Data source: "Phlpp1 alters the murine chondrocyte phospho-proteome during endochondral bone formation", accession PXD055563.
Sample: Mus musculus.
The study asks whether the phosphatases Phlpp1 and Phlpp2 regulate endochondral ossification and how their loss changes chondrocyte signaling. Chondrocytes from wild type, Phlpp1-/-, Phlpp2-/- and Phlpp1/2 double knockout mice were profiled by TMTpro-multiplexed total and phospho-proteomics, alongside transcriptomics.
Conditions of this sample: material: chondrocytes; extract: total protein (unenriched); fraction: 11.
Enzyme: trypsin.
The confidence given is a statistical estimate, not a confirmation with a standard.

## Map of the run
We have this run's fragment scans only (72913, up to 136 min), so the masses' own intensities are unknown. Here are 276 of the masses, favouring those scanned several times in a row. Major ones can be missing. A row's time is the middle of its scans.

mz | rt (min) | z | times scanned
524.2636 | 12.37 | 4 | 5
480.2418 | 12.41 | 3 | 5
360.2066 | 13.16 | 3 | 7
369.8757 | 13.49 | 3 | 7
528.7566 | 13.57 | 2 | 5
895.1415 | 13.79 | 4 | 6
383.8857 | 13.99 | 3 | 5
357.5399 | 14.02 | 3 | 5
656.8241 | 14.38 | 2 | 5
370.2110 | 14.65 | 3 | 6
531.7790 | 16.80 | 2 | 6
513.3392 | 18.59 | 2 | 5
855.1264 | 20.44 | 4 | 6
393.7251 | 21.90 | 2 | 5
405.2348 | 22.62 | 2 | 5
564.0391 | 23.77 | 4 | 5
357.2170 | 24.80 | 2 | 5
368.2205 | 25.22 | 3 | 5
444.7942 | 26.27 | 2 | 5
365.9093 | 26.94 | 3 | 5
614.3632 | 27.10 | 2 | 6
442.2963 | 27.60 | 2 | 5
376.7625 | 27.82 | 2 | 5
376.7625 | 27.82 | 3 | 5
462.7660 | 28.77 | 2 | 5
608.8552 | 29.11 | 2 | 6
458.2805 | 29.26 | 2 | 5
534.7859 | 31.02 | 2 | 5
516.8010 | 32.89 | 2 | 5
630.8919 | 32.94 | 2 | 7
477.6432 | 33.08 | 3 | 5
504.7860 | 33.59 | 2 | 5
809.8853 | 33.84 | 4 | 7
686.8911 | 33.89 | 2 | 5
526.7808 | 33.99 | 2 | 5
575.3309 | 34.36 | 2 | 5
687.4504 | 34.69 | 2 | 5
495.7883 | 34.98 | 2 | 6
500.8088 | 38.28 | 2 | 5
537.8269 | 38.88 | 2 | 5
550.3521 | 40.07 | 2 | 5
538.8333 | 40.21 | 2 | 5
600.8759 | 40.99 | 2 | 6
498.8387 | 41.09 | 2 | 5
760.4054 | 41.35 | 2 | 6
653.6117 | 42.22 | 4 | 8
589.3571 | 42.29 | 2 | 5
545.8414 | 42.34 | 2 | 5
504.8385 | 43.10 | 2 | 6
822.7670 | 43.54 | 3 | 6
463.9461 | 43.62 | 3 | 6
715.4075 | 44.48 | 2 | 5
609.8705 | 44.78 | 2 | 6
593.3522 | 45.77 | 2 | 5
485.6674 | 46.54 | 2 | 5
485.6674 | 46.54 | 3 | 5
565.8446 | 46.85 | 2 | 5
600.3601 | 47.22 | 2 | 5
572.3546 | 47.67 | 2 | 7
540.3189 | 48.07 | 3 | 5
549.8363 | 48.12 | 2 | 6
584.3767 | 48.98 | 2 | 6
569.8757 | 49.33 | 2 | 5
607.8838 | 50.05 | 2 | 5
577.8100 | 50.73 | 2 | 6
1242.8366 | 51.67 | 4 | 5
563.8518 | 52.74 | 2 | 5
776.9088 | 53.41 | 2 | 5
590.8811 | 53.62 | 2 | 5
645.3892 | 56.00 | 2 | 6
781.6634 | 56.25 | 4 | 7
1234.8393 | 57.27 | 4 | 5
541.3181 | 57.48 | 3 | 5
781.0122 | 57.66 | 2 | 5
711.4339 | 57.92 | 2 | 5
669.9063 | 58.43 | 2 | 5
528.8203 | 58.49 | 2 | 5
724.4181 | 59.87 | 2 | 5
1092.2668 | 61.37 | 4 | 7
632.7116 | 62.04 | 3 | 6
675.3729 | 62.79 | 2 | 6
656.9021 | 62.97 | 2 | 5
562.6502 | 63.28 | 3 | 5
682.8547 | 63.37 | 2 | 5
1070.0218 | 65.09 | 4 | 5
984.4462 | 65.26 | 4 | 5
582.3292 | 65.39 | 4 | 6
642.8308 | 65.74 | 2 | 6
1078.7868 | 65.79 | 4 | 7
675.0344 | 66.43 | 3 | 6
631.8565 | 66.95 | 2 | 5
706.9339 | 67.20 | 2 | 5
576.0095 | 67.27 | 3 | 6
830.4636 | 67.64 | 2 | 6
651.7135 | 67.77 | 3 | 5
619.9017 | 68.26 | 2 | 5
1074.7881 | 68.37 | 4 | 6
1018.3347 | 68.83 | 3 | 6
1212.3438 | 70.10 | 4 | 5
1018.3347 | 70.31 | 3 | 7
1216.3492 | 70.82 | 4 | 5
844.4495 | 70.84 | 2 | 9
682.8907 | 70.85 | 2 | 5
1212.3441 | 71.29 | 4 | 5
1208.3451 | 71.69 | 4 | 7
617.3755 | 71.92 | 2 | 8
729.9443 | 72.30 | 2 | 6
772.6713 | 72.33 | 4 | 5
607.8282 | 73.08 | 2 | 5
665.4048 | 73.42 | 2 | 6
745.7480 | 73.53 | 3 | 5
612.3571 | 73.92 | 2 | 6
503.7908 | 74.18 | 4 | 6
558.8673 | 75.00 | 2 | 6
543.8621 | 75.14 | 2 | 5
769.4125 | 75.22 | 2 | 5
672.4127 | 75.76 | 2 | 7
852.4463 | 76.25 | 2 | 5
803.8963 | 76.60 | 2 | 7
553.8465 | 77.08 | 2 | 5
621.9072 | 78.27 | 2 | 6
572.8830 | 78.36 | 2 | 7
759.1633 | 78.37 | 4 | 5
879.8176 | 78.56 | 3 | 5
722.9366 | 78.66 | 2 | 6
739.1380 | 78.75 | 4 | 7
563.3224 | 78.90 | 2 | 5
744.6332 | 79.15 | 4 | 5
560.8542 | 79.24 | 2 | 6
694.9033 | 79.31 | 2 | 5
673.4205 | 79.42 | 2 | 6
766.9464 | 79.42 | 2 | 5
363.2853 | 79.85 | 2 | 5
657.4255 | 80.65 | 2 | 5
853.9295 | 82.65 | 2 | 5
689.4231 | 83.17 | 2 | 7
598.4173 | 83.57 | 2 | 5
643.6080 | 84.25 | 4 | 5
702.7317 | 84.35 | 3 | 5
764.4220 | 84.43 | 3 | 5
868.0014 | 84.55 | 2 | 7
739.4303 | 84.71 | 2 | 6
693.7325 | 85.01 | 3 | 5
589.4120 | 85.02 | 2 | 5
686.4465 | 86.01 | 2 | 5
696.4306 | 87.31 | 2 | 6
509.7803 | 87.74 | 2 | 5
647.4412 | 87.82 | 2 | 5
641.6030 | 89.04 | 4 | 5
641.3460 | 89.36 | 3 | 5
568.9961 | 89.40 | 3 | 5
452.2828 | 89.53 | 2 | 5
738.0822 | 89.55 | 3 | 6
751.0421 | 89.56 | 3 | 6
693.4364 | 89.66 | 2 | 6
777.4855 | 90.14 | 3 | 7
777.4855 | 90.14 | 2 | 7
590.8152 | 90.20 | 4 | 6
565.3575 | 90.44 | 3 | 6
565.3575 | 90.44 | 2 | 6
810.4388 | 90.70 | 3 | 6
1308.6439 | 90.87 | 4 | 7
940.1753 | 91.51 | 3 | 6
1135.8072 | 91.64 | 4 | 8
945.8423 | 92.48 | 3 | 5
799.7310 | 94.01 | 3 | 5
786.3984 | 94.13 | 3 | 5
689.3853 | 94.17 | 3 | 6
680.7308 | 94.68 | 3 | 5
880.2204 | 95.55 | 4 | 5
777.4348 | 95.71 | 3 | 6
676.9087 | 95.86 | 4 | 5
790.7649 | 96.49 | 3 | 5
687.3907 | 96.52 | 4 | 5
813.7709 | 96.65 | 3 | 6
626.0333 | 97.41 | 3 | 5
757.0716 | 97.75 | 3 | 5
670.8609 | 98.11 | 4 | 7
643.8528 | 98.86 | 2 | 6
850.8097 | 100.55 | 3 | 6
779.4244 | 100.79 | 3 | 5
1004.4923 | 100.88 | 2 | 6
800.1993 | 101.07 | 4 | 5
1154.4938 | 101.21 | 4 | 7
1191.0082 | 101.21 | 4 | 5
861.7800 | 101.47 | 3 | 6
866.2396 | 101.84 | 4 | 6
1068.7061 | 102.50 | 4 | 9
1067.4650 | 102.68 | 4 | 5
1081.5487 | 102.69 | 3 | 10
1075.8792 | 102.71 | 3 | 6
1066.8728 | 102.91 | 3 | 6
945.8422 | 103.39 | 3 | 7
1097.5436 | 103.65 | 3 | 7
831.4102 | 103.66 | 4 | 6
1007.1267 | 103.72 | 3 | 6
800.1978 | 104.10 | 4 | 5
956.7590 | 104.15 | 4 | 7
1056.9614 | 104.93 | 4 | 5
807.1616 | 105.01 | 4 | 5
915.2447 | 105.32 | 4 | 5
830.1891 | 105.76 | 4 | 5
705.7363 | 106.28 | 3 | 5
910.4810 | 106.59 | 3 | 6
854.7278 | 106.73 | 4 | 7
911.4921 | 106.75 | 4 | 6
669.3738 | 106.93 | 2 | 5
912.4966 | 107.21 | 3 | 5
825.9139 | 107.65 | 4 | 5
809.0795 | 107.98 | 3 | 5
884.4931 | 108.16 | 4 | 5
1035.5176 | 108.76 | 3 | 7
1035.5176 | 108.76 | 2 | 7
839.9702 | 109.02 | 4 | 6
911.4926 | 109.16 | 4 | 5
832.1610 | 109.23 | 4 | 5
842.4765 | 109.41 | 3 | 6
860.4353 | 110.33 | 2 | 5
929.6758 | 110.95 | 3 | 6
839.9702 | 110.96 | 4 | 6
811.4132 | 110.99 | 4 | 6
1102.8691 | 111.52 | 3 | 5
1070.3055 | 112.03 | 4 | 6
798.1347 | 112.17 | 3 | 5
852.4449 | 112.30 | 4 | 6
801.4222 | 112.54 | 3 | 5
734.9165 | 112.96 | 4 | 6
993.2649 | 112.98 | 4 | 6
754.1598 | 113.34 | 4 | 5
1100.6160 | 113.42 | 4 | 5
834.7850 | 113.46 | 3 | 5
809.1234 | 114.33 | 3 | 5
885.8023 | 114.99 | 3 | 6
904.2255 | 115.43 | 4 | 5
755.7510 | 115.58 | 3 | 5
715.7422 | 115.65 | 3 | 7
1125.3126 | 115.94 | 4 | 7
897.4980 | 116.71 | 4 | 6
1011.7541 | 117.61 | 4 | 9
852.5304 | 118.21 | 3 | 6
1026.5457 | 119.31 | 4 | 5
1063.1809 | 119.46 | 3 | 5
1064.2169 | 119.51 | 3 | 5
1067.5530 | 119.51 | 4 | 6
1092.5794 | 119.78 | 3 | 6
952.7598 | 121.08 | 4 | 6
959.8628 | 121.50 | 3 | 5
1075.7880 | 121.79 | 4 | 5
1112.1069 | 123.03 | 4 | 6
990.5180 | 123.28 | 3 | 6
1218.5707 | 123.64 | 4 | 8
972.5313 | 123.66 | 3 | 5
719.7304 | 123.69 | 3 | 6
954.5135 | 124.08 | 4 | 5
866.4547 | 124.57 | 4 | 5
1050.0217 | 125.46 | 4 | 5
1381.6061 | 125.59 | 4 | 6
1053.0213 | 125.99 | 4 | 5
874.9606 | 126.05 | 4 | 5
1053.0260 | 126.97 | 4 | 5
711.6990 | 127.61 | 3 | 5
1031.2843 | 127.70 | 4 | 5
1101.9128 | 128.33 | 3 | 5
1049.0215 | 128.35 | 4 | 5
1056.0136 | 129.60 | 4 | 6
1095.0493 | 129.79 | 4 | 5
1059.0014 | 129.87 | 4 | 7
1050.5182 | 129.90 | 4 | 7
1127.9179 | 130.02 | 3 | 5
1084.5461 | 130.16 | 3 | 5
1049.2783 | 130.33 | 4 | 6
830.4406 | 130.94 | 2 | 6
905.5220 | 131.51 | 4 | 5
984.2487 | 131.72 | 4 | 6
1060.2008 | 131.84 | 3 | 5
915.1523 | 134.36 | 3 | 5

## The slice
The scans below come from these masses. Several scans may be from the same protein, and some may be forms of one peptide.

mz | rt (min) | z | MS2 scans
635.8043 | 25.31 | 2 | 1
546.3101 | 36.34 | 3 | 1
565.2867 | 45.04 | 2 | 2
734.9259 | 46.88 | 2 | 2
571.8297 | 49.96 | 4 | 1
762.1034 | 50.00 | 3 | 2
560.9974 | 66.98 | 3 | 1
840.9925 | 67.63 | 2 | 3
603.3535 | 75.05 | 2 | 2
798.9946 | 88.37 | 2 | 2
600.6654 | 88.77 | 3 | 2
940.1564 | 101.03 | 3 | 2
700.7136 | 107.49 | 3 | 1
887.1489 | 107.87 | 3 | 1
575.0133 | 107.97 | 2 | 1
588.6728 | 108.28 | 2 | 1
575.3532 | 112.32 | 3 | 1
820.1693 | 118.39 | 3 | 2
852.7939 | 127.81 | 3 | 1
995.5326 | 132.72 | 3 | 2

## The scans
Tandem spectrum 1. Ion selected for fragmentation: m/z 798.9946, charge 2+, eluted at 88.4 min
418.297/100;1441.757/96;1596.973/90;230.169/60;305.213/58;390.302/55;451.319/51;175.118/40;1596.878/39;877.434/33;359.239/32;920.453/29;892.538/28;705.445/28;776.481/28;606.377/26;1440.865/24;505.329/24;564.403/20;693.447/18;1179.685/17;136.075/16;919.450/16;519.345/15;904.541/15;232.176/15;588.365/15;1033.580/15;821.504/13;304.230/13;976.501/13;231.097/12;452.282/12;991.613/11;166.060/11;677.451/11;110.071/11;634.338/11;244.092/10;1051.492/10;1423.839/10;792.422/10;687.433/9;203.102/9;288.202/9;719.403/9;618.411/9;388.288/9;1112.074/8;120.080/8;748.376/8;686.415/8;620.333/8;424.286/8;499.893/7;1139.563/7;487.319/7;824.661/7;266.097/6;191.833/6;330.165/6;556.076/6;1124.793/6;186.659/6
Identified fragments: 305.213 = cleaved tag; 390.302 = a1; 418.297 = b1; 451.319 = y1; 519.345 = b2; 564.403 = y2; 588.365 = b3-H2O; 606.377 = b3; 677.451 = a4; 687.433 = b4-H2O; 693.447 = y3; 705.445 = b4; 776.481 = b5; 821.504 = y4; 892.538 = y5; 904.541 = b6; 991.613 = y6; 1033.580 = b7; 1179.685 = y8; 1596.973 = prec
Candidates:
* (tmtpro)-LTSVAQELK(tmtpro): confident, 99%

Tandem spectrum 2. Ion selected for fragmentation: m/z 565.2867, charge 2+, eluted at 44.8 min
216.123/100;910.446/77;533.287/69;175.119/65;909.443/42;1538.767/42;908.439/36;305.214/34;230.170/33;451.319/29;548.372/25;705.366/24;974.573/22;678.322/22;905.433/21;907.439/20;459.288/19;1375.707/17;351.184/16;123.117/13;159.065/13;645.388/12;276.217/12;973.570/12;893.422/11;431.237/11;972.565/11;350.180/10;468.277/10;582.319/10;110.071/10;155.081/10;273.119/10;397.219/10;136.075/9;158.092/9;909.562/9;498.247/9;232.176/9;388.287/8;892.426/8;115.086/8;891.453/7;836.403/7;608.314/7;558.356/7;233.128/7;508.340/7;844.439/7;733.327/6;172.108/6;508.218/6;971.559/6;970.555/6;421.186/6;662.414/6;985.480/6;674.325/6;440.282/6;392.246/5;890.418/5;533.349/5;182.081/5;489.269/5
Identified fragments: 158.092 = y1-NH3; 175.119 = y1; 273.119 = y2-NH3; 305.214 = cleaved tag; 421.186 = y3; 508.218 = y4; 533.287 = prec-CH4SO 2+; 558.356 = b3-CH4SO; 645.388 = b4-CH4SO; 678.322 = y6; 891.453 = b6-CH4SO
Candidates:
* (tmtpro)-M(ox)GLSMDR: probable, 90%

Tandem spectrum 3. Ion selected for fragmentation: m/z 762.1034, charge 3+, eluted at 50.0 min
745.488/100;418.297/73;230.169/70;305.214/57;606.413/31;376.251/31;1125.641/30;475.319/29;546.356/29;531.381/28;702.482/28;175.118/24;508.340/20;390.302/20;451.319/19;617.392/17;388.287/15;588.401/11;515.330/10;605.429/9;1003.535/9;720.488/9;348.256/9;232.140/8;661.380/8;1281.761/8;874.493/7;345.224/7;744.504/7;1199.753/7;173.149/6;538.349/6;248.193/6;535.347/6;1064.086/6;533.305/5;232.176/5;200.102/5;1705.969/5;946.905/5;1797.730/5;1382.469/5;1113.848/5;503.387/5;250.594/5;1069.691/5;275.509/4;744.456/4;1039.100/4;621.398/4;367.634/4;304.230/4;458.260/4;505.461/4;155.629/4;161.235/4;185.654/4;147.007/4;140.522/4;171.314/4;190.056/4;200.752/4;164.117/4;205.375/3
Identified fragments: 305.214 = cleaved tag; 348.256 = a1; 376.251 = b1; 451.319 = y1; 475.319 = b2; 508.340 = y2; 535.347 = y4 2+; 546.356 = b3; 617.392 = b4; 874.493 = b6; 1003.535 = b7; 1069.691 = y4; 1281.761 = y6
Candidates:
* (tmtpro)-AVAAQEEPDK(tmtpro)EGK(tmtpro): confident, 99%

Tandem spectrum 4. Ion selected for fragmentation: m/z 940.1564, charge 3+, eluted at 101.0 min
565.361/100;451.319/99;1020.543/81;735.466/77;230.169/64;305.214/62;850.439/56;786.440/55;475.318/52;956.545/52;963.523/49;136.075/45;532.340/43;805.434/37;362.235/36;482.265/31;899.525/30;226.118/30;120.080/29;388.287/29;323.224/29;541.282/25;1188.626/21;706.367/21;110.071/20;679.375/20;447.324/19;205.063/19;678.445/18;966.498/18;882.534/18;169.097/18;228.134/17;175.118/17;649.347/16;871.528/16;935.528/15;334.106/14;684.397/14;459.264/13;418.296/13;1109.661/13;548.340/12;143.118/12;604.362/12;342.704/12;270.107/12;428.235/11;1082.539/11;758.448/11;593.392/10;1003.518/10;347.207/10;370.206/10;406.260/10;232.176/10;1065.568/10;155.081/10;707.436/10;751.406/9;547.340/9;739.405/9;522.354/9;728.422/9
Identified fragments: 120.080 = F immonium; 155.081 = int(GP); 169.097 = int(PA); 205.063 = int(GM(ox)); 226.118 = int(GPA); 228.134 = int(NL); 305.214 = cleaved tag; 362.235 = b1; 447.324 = a2; 451.319 = y1; 475.318 = b2; 532.340 = b3; 548.340 = y2-NH3; 565.361 = y2; 678.445 = y3; 679.375 = b4; 735.466 = y4; 786.440 = b6-CH4SO; 850.439 = b6; 882.534 = y5; 899.525 = b7-CH4SO; 935.528 = a7; 956.545 = b8-CH4SO; 963.523 = b7; 1003.518 = b8-NH3; 1020.543 = b8; 1109.661 = y8; 1188.626 = b10
Candidates:
* (tmtpro)-GIGM(ox)GNLGPAGM(ox)GMEGIGFGINK(tmtpro): possible, 50%
* (tmtpro)-GIGM(ox)GNLGPAGMGM(ox)EGIGFGINK(tmtpro): possible, 45%

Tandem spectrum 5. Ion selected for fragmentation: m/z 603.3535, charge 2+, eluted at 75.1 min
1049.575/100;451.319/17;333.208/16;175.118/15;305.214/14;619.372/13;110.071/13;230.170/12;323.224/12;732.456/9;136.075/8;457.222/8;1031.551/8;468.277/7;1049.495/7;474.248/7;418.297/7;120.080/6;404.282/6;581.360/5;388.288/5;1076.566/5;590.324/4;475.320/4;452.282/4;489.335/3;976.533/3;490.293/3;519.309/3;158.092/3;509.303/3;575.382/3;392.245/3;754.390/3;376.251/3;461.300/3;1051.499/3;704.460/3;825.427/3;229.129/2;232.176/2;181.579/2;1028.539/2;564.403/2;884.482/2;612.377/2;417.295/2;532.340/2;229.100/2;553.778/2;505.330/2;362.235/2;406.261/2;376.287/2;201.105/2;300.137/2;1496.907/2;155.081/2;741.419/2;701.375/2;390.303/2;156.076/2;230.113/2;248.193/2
Identified fragments: 158.092 = y1-NH3; 175.118 = y1; 229.129 = y2-NH3; 305.214 = cleaved tag; 392.245 = b1; 457.222 = y4-NH3; 474.248 = y4; 505.330 = b2; 619.372 = b3; 701.375 = y6; 704.460 = a4; 732.456 = b4
Candidates:
* (tmtpro)-SLNIPMAR: confident, 98%

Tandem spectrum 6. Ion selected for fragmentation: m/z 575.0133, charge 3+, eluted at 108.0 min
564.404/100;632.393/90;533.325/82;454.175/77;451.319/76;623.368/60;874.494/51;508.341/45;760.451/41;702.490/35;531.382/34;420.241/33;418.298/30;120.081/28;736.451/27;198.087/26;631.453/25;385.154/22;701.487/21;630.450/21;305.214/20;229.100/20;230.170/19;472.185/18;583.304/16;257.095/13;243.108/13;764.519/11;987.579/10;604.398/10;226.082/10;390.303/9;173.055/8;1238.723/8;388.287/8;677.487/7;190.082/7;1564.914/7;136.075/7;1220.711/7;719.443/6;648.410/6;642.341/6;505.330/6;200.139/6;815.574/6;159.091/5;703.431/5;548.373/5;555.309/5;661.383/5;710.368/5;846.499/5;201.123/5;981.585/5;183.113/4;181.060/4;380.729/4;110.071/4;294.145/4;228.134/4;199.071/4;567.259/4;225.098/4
Identified fragments: 173.055 = int(DG); 200.139 = int(VQ-CO); 228.134 = int(VQ); 243.108 = int(QN); 305.214 = cleaved tag; 420.241 = b1; 451.319 = y1; 505.330 = a2; 508.341 = y2; 533.325 = b2; 604.398 = a3; 623.368 = y3; 632.393 = b3; 736.451 = y4; 760.451 = b4; 846.499 = a5; 874.494 = b5; 987.579 = b6
Candidates:
* (tmtpro)-DLVQNLLDGK(tmtpro): confident, 99%

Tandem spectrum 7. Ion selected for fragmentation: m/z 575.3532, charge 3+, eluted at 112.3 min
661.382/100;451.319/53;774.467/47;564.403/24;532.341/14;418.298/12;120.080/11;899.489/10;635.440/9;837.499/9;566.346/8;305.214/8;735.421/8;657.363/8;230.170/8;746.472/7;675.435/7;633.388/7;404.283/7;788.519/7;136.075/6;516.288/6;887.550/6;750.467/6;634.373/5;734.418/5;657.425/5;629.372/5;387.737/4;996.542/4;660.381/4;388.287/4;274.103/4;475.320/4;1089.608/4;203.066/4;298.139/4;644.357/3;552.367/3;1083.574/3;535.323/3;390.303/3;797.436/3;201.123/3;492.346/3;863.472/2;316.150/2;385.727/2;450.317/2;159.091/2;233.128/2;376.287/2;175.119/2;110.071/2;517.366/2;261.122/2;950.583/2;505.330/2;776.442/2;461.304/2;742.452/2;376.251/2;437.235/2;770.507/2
Identified fragments: 201.123 = int(LS); 203.066 = int(SN(deam)); 274.103 = int(SN(deam)A); 298.139 = int(LSN(deam)-H2O); 305.214 = cleaved tag; 316.150 = int(LSN(deam)); 390.303 = a1; 418.298 = b1; 451.319 = y1; 532.341 = b2; 564.403 = y2; 633.388 = a3; 635.440 = y3; 644.357 = b3-NH3; 661.382 = b3; 746.472 = a4; 750.467 = y4; 774.467 = b4; 837.499 = y5; 887.550 = b5; 950.583 = y6; 1089.608 = b7
Candidates:
* (tmtpro)-INEILSN(deam)ALK(tmtpro): confident, 99%

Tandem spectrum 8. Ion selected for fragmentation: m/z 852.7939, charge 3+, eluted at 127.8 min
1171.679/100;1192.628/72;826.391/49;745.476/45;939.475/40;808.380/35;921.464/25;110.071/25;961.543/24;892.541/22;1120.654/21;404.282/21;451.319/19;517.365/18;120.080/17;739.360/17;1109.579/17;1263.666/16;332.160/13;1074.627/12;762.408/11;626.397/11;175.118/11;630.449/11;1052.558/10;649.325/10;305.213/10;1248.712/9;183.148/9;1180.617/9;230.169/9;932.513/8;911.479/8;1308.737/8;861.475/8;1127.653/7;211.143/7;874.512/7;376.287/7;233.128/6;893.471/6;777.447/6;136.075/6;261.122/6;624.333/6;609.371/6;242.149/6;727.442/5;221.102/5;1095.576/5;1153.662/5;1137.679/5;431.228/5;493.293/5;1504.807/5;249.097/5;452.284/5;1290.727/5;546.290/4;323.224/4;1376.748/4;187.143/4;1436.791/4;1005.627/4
Identified fragments: 136.075 = Y immonium; 175.118 = y1; 233.128 = int(PY-CO); 242.149 = int(LGA); 261.122 = int(PY); 305.213 = cleaved tag; 332.160 = int(APY); 431.228 = int(PYAV); 493.293 = b2; 624.333 = b3; 649.325 = y6; 739.360 = b4; 762.408 = y7; 808.380 = b5-H2O; 826.391 = b5; 861.475 = y8; 911.479 = a6; 921.464 = b6-H2O; 932.513 = y9; 939.475 = b6; 1052.558 = b7; 1095.576 = y10; 1109.579 = b8; 1180.617 = b9; 1192.628 = y11; 1263.666 = y12; 1376.748 = y13; 1504.807 = y15
Candidates:
* (tmtpro)-STMDSILGALAPYAVLSSSNVR: confident, 99%

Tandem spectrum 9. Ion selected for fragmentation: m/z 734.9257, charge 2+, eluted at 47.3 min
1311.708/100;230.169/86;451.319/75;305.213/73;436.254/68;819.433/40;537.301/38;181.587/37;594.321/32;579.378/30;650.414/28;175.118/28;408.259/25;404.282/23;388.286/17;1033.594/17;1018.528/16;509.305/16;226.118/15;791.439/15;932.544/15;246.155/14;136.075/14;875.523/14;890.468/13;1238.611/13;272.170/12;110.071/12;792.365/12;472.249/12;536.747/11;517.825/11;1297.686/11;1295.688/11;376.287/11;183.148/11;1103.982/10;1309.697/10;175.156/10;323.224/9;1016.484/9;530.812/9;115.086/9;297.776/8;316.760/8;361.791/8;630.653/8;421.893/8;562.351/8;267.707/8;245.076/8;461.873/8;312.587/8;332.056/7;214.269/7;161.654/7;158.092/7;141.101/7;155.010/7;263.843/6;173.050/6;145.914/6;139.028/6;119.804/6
Identified fragments: 305.213 = cleaved tag; 408.259 = a1; 436.254 = b1; 451.319 = y1; 509.305 = a2; 537.301 = b2; 562.351 = y2-NH3; 579.378 = y2; 594.321 = b3; 650.414 = y3; 791.439 = a5; 819.433 = b5; 875.523 = y5; 890.468 = b6; 932.544 = y6; 1018.528 = b7; 1033.594 = y7
Candidates:
* (tmtpro)-MTGPQAQK(tmtpro): confident, 99%

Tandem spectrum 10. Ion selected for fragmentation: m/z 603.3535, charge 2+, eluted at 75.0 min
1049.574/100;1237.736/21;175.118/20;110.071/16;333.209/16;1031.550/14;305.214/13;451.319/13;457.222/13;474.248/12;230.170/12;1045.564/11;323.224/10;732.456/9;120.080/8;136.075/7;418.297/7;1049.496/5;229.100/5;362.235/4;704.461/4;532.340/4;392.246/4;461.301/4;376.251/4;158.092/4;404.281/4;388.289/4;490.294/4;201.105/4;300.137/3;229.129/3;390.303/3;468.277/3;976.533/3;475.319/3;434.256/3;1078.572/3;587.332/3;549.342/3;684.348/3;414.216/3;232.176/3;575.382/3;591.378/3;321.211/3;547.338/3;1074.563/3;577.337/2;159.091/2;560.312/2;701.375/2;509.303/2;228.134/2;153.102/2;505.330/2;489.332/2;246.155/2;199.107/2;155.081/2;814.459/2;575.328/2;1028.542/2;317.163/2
Same precursor as scan 5 and at about the same time. The peaks in common include scan 5's b1, b2, b4, y1, y4 and y6.
Identified fragments: 158.092 = y1-NH3; 175.118 = y1; 229.129 = y2-NH3; 246.155 = y2; 305.214 = cleaved tag; 392.246 = b1; 457.222 = y4-NH3; 474.248 = y4; 505.330 = b2; 587.332 = y5; 591.378 = a3; 684.348 = y6-NH3; 701.375 = y6; 704.461 = a4; 732.456 = b4; 814.459 = y7
Candidates:
* (tmtpro)-SLNIPMAR: confident, 99%

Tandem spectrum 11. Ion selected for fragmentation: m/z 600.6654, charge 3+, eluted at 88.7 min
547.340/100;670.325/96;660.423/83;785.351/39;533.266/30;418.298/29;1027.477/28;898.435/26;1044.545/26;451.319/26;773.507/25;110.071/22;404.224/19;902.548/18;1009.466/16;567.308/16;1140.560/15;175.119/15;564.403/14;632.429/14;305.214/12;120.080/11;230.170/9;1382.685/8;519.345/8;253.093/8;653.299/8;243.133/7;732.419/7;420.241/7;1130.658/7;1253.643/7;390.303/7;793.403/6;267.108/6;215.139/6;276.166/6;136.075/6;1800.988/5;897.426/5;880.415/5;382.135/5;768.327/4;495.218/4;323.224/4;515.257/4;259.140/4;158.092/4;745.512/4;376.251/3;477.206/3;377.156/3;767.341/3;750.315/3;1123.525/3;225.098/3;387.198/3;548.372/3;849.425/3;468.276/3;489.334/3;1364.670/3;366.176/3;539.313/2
Identified fragments: 110.071 = H immonium; 158.092 = y1-NH3; 175.119 = y1; 215.139 = int(EL-CO); 225.098 = int(DH-CO); 243.133 = int(EL); 253.093 = int(DH); 259.140 = y2-NH3; 267.108 = int(HE); 276.166 = y2; 305.214 = cleaved tag; 366.176 = int(LDH); 382.135 = int(DHE); 387.198 = y3-NH3; 390.303 = a1; 404.224 = y3; 418.298 = b1; 495.218 = int(ELDH); 515.257 = y4-H2O; 519.345 = a2; 533.266 = y4; 547.340 = b2; 632.429 = a3; 653.299 = y5-NH3; 660.423 = b3; 670.325 = y5; 745.512 = a4; 767.341 = y6-H2O; 768.327 = y6-NH3; 773.507 = b4; 785.351 = y6; 898.435 = y7; 902.548 = b5; 1009.466 = y8-H2O; 1027.477 = y8; 1123.525 = y9-NH3; 1130.658 = b7; 1140.560 = y9; 1253.643 = y10; 1364.670 = y11-H2O; 1382.685 = y11
Candidates:
* (tmtpro)-LELLELDHEQTR: confident, 99%

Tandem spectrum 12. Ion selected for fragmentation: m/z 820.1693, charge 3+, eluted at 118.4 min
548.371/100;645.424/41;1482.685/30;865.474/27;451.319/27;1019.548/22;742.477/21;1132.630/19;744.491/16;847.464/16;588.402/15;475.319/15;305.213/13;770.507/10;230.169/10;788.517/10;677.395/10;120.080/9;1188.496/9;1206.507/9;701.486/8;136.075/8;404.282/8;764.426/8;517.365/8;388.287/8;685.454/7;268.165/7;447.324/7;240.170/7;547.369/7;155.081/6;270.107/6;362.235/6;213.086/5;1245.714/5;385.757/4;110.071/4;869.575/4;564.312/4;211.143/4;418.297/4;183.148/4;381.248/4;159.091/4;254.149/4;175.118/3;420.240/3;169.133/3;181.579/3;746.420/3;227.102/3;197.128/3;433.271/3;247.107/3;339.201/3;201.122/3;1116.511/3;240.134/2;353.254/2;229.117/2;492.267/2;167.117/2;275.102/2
Identified fragments: 155.081 = int(PG); 169.133 = int(PV-CO); 183.148 = int(IP-CO); 197.128 = int(PV); 201.122 = int(LS); 211.143 = int(IP); 268.165 = int(PGI); 305.213 = cleaved tag; 381.248 = int(PGII); 433.271 = b1; 451.319 = y1; 548.371 = y2; 564.312 = b2; 677.395 = b3; 744.491 = y4; 746.420 = b4-H2O; 764.426 = b4; 847.464 = b5-H2O; 865.474 = b5; 1019.548 = b7; 1132.630 = b8; 1245.714 = b9
Candidates:
* (tmtpro)-QMLSTPGIIVVGTIPVPK(tmtpro): probable, 95%

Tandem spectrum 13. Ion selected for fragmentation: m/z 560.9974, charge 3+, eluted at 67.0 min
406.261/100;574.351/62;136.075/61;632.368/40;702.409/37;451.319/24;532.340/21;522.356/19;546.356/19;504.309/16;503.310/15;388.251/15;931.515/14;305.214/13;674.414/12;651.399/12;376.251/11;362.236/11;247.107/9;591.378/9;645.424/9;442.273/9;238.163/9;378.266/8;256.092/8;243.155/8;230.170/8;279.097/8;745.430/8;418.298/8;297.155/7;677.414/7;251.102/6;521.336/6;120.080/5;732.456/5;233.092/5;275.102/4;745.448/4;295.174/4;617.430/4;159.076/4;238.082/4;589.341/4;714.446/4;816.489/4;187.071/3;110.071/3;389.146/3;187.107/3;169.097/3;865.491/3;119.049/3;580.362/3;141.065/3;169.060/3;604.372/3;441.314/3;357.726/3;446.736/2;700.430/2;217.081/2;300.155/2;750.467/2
Identified fragments: 300.155 = int(LAD); 305.214 = cleaved tag; 376.251 = b1; 451.319 = y1; 504.309 = b2; 522.356 = y2; 589.341 = y8 2+; 604.372 = a3; 632.368 = b3; 651.399 = y3; 732.456 = y4-H2O; 745.448 = b4; 750.467 = y4; 816.489 = b5; 865.491 = y5; 931.515 = b6
Candidates:
* (tmtpro)-AQQLADVEAK(tmtpro): confident, 99%

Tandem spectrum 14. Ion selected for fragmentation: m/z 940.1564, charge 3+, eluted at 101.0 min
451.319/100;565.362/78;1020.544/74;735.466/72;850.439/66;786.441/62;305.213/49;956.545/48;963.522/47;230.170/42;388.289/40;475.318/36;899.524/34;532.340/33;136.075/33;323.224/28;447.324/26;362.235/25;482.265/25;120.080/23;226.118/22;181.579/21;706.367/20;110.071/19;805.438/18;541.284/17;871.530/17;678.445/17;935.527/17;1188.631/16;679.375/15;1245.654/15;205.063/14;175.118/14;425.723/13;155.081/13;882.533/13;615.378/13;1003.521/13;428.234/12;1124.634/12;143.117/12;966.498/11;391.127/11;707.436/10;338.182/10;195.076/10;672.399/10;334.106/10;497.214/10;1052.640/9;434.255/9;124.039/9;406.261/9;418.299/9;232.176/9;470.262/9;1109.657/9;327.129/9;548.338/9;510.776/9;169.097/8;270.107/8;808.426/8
Identified fragments: 120.080 = F immonium; 155.081 = int(GP); 169.097 = int(PA); 205.063 = int(GM(ox)); 226.118 = int(GPA); 305.213 = cleaved tag; 334.106 = int(GM(ox)E); 362.235 = b1; 391.127 = int(GM(ox)EG); 447.324 = a2; 451.319 = y1; 475.318 = b2; 532.340 = b3; 548.338 = y2-NH3; 565.362 = y2; 615.378 = b4-CH4SO; 672.399 = b5-CH4SO; 678.445 = y3; 679.375 = b4; 735.466 = y4; 786.441 = b6-CH4SO; 850.439 = b6; 882.533 = y5; 899.524 = b7-CH4SO; 935.527 = a7; 956.545 = b8-CH4SO; 963.522 = b7; 1003.521 = b8-NH3; 1020.544 = b8; 1052.640 = y7; 1109.657 = y8; 1124.634 = b10-CH4SO; 1188.631 = b10; 1245.654 = b11
Candidates:
* (tmtpro)-GIGM(ox)GNLGPAGMGM(ox)EGIGFGINK(tmtpro): possible, 55%
* (tmtpro)-GIGM(ox)GNLGPAGM(ox)GMEGIGFGINK(tmtpro): possible, 40%

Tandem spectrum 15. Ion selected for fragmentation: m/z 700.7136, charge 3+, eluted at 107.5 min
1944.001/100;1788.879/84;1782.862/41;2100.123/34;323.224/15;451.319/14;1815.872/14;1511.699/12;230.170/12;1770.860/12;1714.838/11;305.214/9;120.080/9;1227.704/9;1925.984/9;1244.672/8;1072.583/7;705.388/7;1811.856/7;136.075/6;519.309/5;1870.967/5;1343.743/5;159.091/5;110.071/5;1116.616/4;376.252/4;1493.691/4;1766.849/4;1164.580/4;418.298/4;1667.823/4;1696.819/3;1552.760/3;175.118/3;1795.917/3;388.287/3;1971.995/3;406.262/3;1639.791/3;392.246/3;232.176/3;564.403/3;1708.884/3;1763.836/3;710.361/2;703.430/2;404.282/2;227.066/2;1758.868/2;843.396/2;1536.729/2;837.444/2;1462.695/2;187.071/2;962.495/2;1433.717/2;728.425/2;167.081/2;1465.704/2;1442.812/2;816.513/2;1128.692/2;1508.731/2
Identified fragments: none
Candidates: no peptide assigned

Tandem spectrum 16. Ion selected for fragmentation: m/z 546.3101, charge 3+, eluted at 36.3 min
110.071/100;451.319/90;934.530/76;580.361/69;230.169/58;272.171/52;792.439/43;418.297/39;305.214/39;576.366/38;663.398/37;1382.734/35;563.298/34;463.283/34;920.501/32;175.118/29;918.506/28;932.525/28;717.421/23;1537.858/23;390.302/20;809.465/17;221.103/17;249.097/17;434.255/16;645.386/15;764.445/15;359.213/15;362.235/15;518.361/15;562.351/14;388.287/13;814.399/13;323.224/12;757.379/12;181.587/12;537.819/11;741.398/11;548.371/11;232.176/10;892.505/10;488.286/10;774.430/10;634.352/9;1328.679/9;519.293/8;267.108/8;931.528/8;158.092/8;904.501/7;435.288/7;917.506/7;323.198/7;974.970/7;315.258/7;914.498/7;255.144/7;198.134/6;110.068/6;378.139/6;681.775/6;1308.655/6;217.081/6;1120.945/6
Identified fragments: 110.071 = H immonium; 217.081 = int(SE); 249.097 = int(HE-H2O); 267.108 = int(HE); 305.214 = cleaved tag; 359.213 = y3 2+; 362.235 = b1; 435.288 = a2; 451.319 = y1; 463.283 = b2; 548.371 = a3; 562.351 = y2-H2O; 576.366 = b3; 580.361 = y2; 645.386 = b4-H2O; 663.398 = b4; 717.421 = y3; 764.445 = a5; 774.430 = b5-H2O; 792.439 = b5; 892.505 = a6; 920.501 = b6
Candidates:
* (tmtpro)-GTLSEQHEK(tmtpro): confident, 99%

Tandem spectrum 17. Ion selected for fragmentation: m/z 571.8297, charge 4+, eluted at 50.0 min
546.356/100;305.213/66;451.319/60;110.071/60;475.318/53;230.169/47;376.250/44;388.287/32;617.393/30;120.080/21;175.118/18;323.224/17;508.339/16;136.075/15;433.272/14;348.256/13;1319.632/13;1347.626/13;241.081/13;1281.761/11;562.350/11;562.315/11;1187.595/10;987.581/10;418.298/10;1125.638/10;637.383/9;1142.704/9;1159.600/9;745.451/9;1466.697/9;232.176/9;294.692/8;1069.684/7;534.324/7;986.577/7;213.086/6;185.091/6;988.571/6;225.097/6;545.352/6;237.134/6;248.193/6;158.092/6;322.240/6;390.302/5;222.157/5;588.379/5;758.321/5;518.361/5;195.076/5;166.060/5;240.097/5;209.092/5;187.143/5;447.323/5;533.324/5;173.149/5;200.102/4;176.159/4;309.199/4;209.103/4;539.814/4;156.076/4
The same neutral mass as scan 3, at another charge and at about the same time. Recurring here: scan 3's b1, b2, b3, b4, y1, y2, y4 and y6.
Identified fragments: 305.213 = cleaved tag; 348.256 = a1; 376.250 = b1; 447.323 = a2; 451.319 = y1; 475.318 = b2; 508.339 = y2; 518.361 = a3; 546.356 = b3; 617.393 = b4; 637.383 = y3; 745.451 = b5; 1069.684 = y4; 1281.761 = y6
Candidates:
* (tmtpro)-AVAAQEEPDK(tmtpro)EGK(tmtpro): confident, 99%

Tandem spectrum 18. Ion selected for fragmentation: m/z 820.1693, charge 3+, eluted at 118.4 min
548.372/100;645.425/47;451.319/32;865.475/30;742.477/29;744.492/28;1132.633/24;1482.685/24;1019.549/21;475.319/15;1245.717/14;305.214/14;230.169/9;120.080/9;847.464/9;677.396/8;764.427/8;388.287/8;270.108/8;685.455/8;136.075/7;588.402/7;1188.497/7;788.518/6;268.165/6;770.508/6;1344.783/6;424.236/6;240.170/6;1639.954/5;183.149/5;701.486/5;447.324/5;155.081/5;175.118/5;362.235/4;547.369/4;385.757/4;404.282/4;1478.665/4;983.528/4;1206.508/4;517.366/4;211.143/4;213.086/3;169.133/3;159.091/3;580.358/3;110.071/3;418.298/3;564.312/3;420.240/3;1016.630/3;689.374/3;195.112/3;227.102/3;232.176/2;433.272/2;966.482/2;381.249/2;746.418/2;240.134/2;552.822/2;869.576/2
The same precursor as scan 12 and at about the same time. Shared peaks include that scan's b4, b5, b7, b8, b9, y1, y2 and y4.
Identified fragments: 155.081 = int(PG); 183.149 = int(IP-CO); 211.143 = int(IP); 268.165 = int(PGI); 305.214 = cleaved tag; 381.249 = int(PGII); 433.272 = b1; 451.319 = y1; 548.372 = y2; 564.312 = b2; 677.396 = b3; 744.492 = y4; 746.418 = b4-H2O; 764.427 = b4; 847.464 = b5-H2O; 865.475 = b5; 1019.549 = b7; 1132.633 = b8; 1245.717 = b9; 1344.783 = b10
Candidates:
* (tmtpro)-QMLSTPGIIVVGTIPVPK(tmtpro): probable, 95%

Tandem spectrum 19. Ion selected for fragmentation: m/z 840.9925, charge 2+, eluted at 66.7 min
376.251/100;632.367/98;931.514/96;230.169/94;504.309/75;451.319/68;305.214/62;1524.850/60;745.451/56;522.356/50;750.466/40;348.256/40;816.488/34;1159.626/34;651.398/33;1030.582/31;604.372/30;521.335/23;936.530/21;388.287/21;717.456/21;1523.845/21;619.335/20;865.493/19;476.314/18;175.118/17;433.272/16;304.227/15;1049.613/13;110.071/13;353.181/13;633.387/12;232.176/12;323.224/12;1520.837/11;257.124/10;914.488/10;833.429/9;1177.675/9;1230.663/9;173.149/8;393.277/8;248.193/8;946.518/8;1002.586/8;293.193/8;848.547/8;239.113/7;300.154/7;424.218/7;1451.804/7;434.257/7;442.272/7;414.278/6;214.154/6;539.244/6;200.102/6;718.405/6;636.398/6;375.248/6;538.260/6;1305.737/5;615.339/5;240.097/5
The same neutral mass as scan 13, at another charge and at about the same time. Recurring here: scan 13's b4, b5, b6, y1, y2, y3, y4 and y5.
Identified fragments: 257.124 = int(QQ); 300.154 = int(LAD); 305.214 = cleaved tag; 348.256 = a1; 376.251 = b1; 451.319 = y1; 476.314 = a2; 504.309 = b2; 522.356 = y2; 604.372 = a3; 615.339 = b3-NH3; 632.367 = b3; 633.387 = y3-H2O; 651.398 = y3; 717.456 = a4; 745.451 = b4; 750.466 = y4; 816.488 = b5; 865.493 = y5; 914.488 = b6-NH3; 931.514 = b6; 936.530 = y6; 1002.586 = a7; 1030.582 = b7; 1049.613 = y7; 1159.626 = b8; 1177.675 = y8; 1230.663 = b9; 1305.737 = y9
Candidates:
* (tmtpro)-AQQLADVEAK(tmtpro): confident, 99%

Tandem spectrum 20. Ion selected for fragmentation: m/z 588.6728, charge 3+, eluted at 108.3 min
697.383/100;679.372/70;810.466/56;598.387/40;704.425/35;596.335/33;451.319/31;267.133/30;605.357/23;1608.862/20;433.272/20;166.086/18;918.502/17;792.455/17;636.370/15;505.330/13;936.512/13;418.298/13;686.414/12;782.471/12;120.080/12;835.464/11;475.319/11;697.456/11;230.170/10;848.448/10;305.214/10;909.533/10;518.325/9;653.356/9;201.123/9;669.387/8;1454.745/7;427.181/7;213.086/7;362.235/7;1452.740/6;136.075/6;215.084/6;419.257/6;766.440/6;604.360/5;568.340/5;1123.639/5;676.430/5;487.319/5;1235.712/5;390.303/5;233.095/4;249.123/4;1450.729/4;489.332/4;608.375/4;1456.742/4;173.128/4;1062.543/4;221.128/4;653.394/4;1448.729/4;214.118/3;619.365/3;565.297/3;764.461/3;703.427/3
Identified fragments: 120.080 = F immonium; 305.214 = cleaved tag; 419.257 = b1; 451.319 = y1; 518.325 = b2; 598.387 = y2; 605.357 = b3; 676.430 = a4; 686.414 = b4-H2O; 697.456 = y3; 704.425 = b4; 835.464 = b5; 918.502 = b6-H2O; 936.512 = b6
Candidates:
* (tmtpro)-NVSVMTMVFK(tmtpro): confident, 99%

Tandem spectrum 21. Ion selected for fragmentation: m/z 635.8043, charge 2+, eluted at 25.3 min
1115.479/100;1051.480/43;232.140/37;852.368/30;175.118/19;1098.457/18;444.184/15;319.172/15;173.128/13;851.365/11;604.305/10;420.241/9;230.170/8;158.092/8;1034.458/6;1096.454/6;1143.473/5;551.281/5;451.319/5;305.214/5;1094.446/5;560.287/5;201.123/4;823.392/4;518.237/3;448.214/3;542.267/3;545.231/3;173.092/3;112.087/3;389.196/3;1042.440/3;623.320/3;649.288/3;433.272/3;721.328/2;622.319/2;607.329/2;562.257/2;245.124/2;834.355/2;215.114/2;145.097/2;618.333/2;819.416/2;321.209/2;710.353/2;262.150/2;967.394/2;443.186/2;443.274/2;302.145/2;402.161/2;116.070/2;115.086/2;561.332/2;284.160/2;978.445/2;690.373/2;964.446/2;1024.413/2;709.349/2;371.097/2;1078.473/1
Identified fragments: 112.087 = R-NH3 immonium; 158.092 = y1-NH3; 175.118 = y1; 245.124 = y2-NH3; 262.150 = y2; 302.145 = y3-NH3; 305.214 = cleaved tag; 319.172 = y3; 402.161 = int(ASNE); 420.241 = b1; 448.214 = y4; 545.231 = y5-NH3; 551.281 = b2; 562.257 = y5; 604.305 = b3-H2O; 622.319 = b3; 649.288 = y6; 709.349 = b4; 823.392 = b5; 851.365 = y8; 1078.473 = b8-H2O
Candidates:
* (tmtpro)-DMASNEGSR: confident, 99%

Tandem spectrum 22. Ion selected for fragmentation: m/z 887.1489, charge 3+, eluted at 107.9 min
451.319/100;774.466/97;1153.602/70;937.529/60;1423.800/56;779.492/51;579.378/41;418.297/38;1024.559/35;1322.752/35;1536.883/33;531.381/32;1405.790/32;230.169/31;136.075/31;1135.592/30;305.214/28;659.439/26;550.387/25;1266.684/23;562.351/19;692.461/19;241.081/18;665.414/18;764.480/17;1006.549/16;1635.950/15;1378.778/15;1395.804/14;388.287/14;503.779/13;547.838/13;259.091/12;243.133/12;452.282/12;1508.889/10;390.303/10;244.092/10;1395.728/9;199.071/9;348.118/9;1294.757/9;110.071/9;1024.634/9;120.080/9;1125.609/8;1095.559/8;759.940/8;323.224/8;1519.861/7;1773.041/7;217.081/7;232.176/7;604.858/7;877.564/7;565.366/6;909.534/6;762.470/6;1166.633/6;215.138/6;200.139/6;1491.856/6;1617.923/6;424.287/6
Identified fragments: 136.075 = Y immonium; 199.071 = int(SE-H2O); 215.138 = int(EL-CO); 217.081 = int(SE); 241.081 = int(EE-H2O); 243.133 = int(EL); 244.092 = int(QD); 259.091 = int(EE); 305.214 = cleaved tag; 390.303 = a1; 418.297 = b1; 451.319 = y1; 531.381 = b2; 562.351 = y2-NH3; 579.378 = y2; 659.439 = b3; 692.461 = y3; 762.470 = y4-NH3; 774.466 = b4; 779.492 = y4; 909.534 = a5; 937.529 = b5; 1006.549 = b6-H2O; 1024.559 = b6; 1125.609 = a7; 1135.592 = b7-H2O; 1153.602 = b7; 1266.684 = b8; 1395.728 = b9
Candidates:
* (tmtpro)-LLQDYSELEEENISLQK(tmtpro): confident, 99%

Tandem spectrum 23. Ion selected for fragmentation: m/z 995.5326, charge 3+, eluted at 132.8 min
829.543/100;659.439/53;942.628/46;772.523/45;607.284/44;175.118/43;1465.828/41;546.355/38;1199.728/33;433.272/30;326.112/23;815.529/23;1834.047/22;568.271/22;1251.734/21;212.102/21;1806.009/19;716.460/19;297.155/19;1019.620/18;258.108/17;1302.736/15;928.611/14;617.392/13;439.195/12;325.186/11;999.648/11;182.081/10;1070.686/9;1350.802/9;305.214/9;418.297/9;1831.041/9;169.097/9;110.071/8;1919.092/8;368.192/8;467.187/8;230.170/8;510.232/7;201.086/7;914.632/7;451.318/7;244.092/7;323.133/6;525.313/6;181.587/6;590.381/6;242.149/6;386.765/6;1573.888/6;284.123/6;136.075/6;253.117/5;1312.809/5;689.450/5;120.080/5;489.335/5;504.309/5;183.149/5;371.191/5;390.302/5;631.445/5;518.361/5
Identified fragments: 136.075 = Y immonium; 182.081 = y1; 253.117 = y2; 284.123 = int(DPA); 297.155 = int(PAQ); 305.214 = cleaved tag; 325.186 = int(PNI); 368.192 = int(PAQA); 371.191 = int(IQE); 433.272 = b1; 518.361 = a2; 546.355 = b2; 568.271 = int(PNIQD); 631.445 = a3; 659.439 = b3; 772.523 = b4; 829.543 = b5; 914.632 = a6; 942.628 = b6; 1070.686 = b7; 1199.728 = b8; 1312.809 = b9
Candidates:
* (tmtpro)-QILLGIQELLNEPNIQDPAQAEAY: probable, 90%

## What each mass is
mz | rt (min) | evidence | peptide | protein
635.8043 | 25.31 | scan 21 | (tmtpro)-DMASNEGSR | Rbm10
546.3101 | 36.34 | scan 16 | (tmtpro)-GTLSEQHEK(tmtpro) | Bicd2
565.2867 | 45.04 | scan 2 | (tmtpro)-M(ox)GLSMDR | Hnrnpm (or a close relative)
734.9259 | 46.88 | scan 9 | (tmtpro)-MTGPQAQK(tmtpro) | Ptpn14
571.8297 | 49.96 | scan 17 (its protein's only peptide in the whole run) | (tmtpro)-AVAAQEEPDK(tmtpro)EGK(tmtpro) | Rsbn1 (rests on one peptide)
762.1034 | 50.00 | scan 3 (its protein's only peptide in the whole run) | (tmtpro)-AVAAQEEPDK(tmtpro)EGK(tmtpro) | Rsbn1 (rests on one peptide)
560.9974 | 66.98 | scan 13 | (tmtpro)-AQQLADVEAK(tmtpro) | Mvp
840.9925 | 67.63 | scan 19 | (tmtpro)-AQQLADVEAK(tmtpro) | Mvp
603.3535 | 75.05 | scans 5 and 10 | (tmtpro)-SLNIPMAR | Ptpn14
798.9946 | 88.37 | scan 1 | (tmtpro)-LTSVAQELK(tmtpro) | Bicd2
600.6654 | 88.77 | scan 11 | (tmtpro)-LELLELDHEQTR | Bicd2
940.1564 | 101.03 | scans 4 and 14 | (tmtpro)-GIGM(ox)GNLGPAGMGM(ox)EGIGFGINK(tmtpro) (site uncertain) | Hnrnpm
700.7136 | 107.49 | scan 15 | unassigned | -
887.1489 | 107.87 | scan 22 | (tmtpro)-LLQDYSELEEENISLQK(tmtpro) | Bicd2
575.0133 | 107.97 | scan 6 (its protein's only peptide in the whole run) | (tmtpro)-DLVQNLLDGK(tmtpro) | Taf4 (rests on one peptide)
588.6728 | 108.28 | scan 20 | (tmtpro)-NVSVMTMVFK(tmtpro) | Eif2b5
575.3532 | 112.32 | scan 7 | (tmtpro)-INEILSN(deam)ALK(tmtpro) | Hnrnpm
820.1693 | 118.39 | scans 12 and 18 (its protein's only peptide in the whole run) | (tmtpro)-QMLSTPGIIVVGTIPVPK(tmtpro) | Ntpcr (rests on one peptide)
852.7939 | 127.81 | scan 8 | (tmtpro)-STMDSILGALAPYAVLSSSNVR | Rbm10
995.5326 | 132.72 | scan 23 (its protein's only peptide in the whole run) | (tmtpro)-QILLGIQELLNEPNIQDPAQAEAY | Ube2i (rests on one peptide)

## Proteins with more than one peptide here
- Scans 1, 11, 16 and 22: 4 peptides of Protein bicaudal D homolog 2 (Bicd2, Q921C5). These scans cover residues 142-150, 177-193, 380-388 and 792-803 of its 820 residues.
- Scans 2, 4, 7 and 14: 3 peptides of Heterogeneous nuclear ribonucleoprotein M (Hnrnpm, Q9D0E1). These scans cover residues 322-344, 371-380 and 524-530 of its 729 residues. 1 of the peptides could also come from a close relative.
- Scans 5, 9 and 10: 2 peptides of Tyrosine-protein phosphatase non-receptor type 14 (Ptpn14, Q62130). These scans cover residues 664-671 and 857-864 of its 1189 residues.
- Scans 8 and 21: 2 peptides of RNA-binding protein 10 (Rbm10, Q99KG3). These scans cover residues 311-332 and 388-396 of its 930 residues.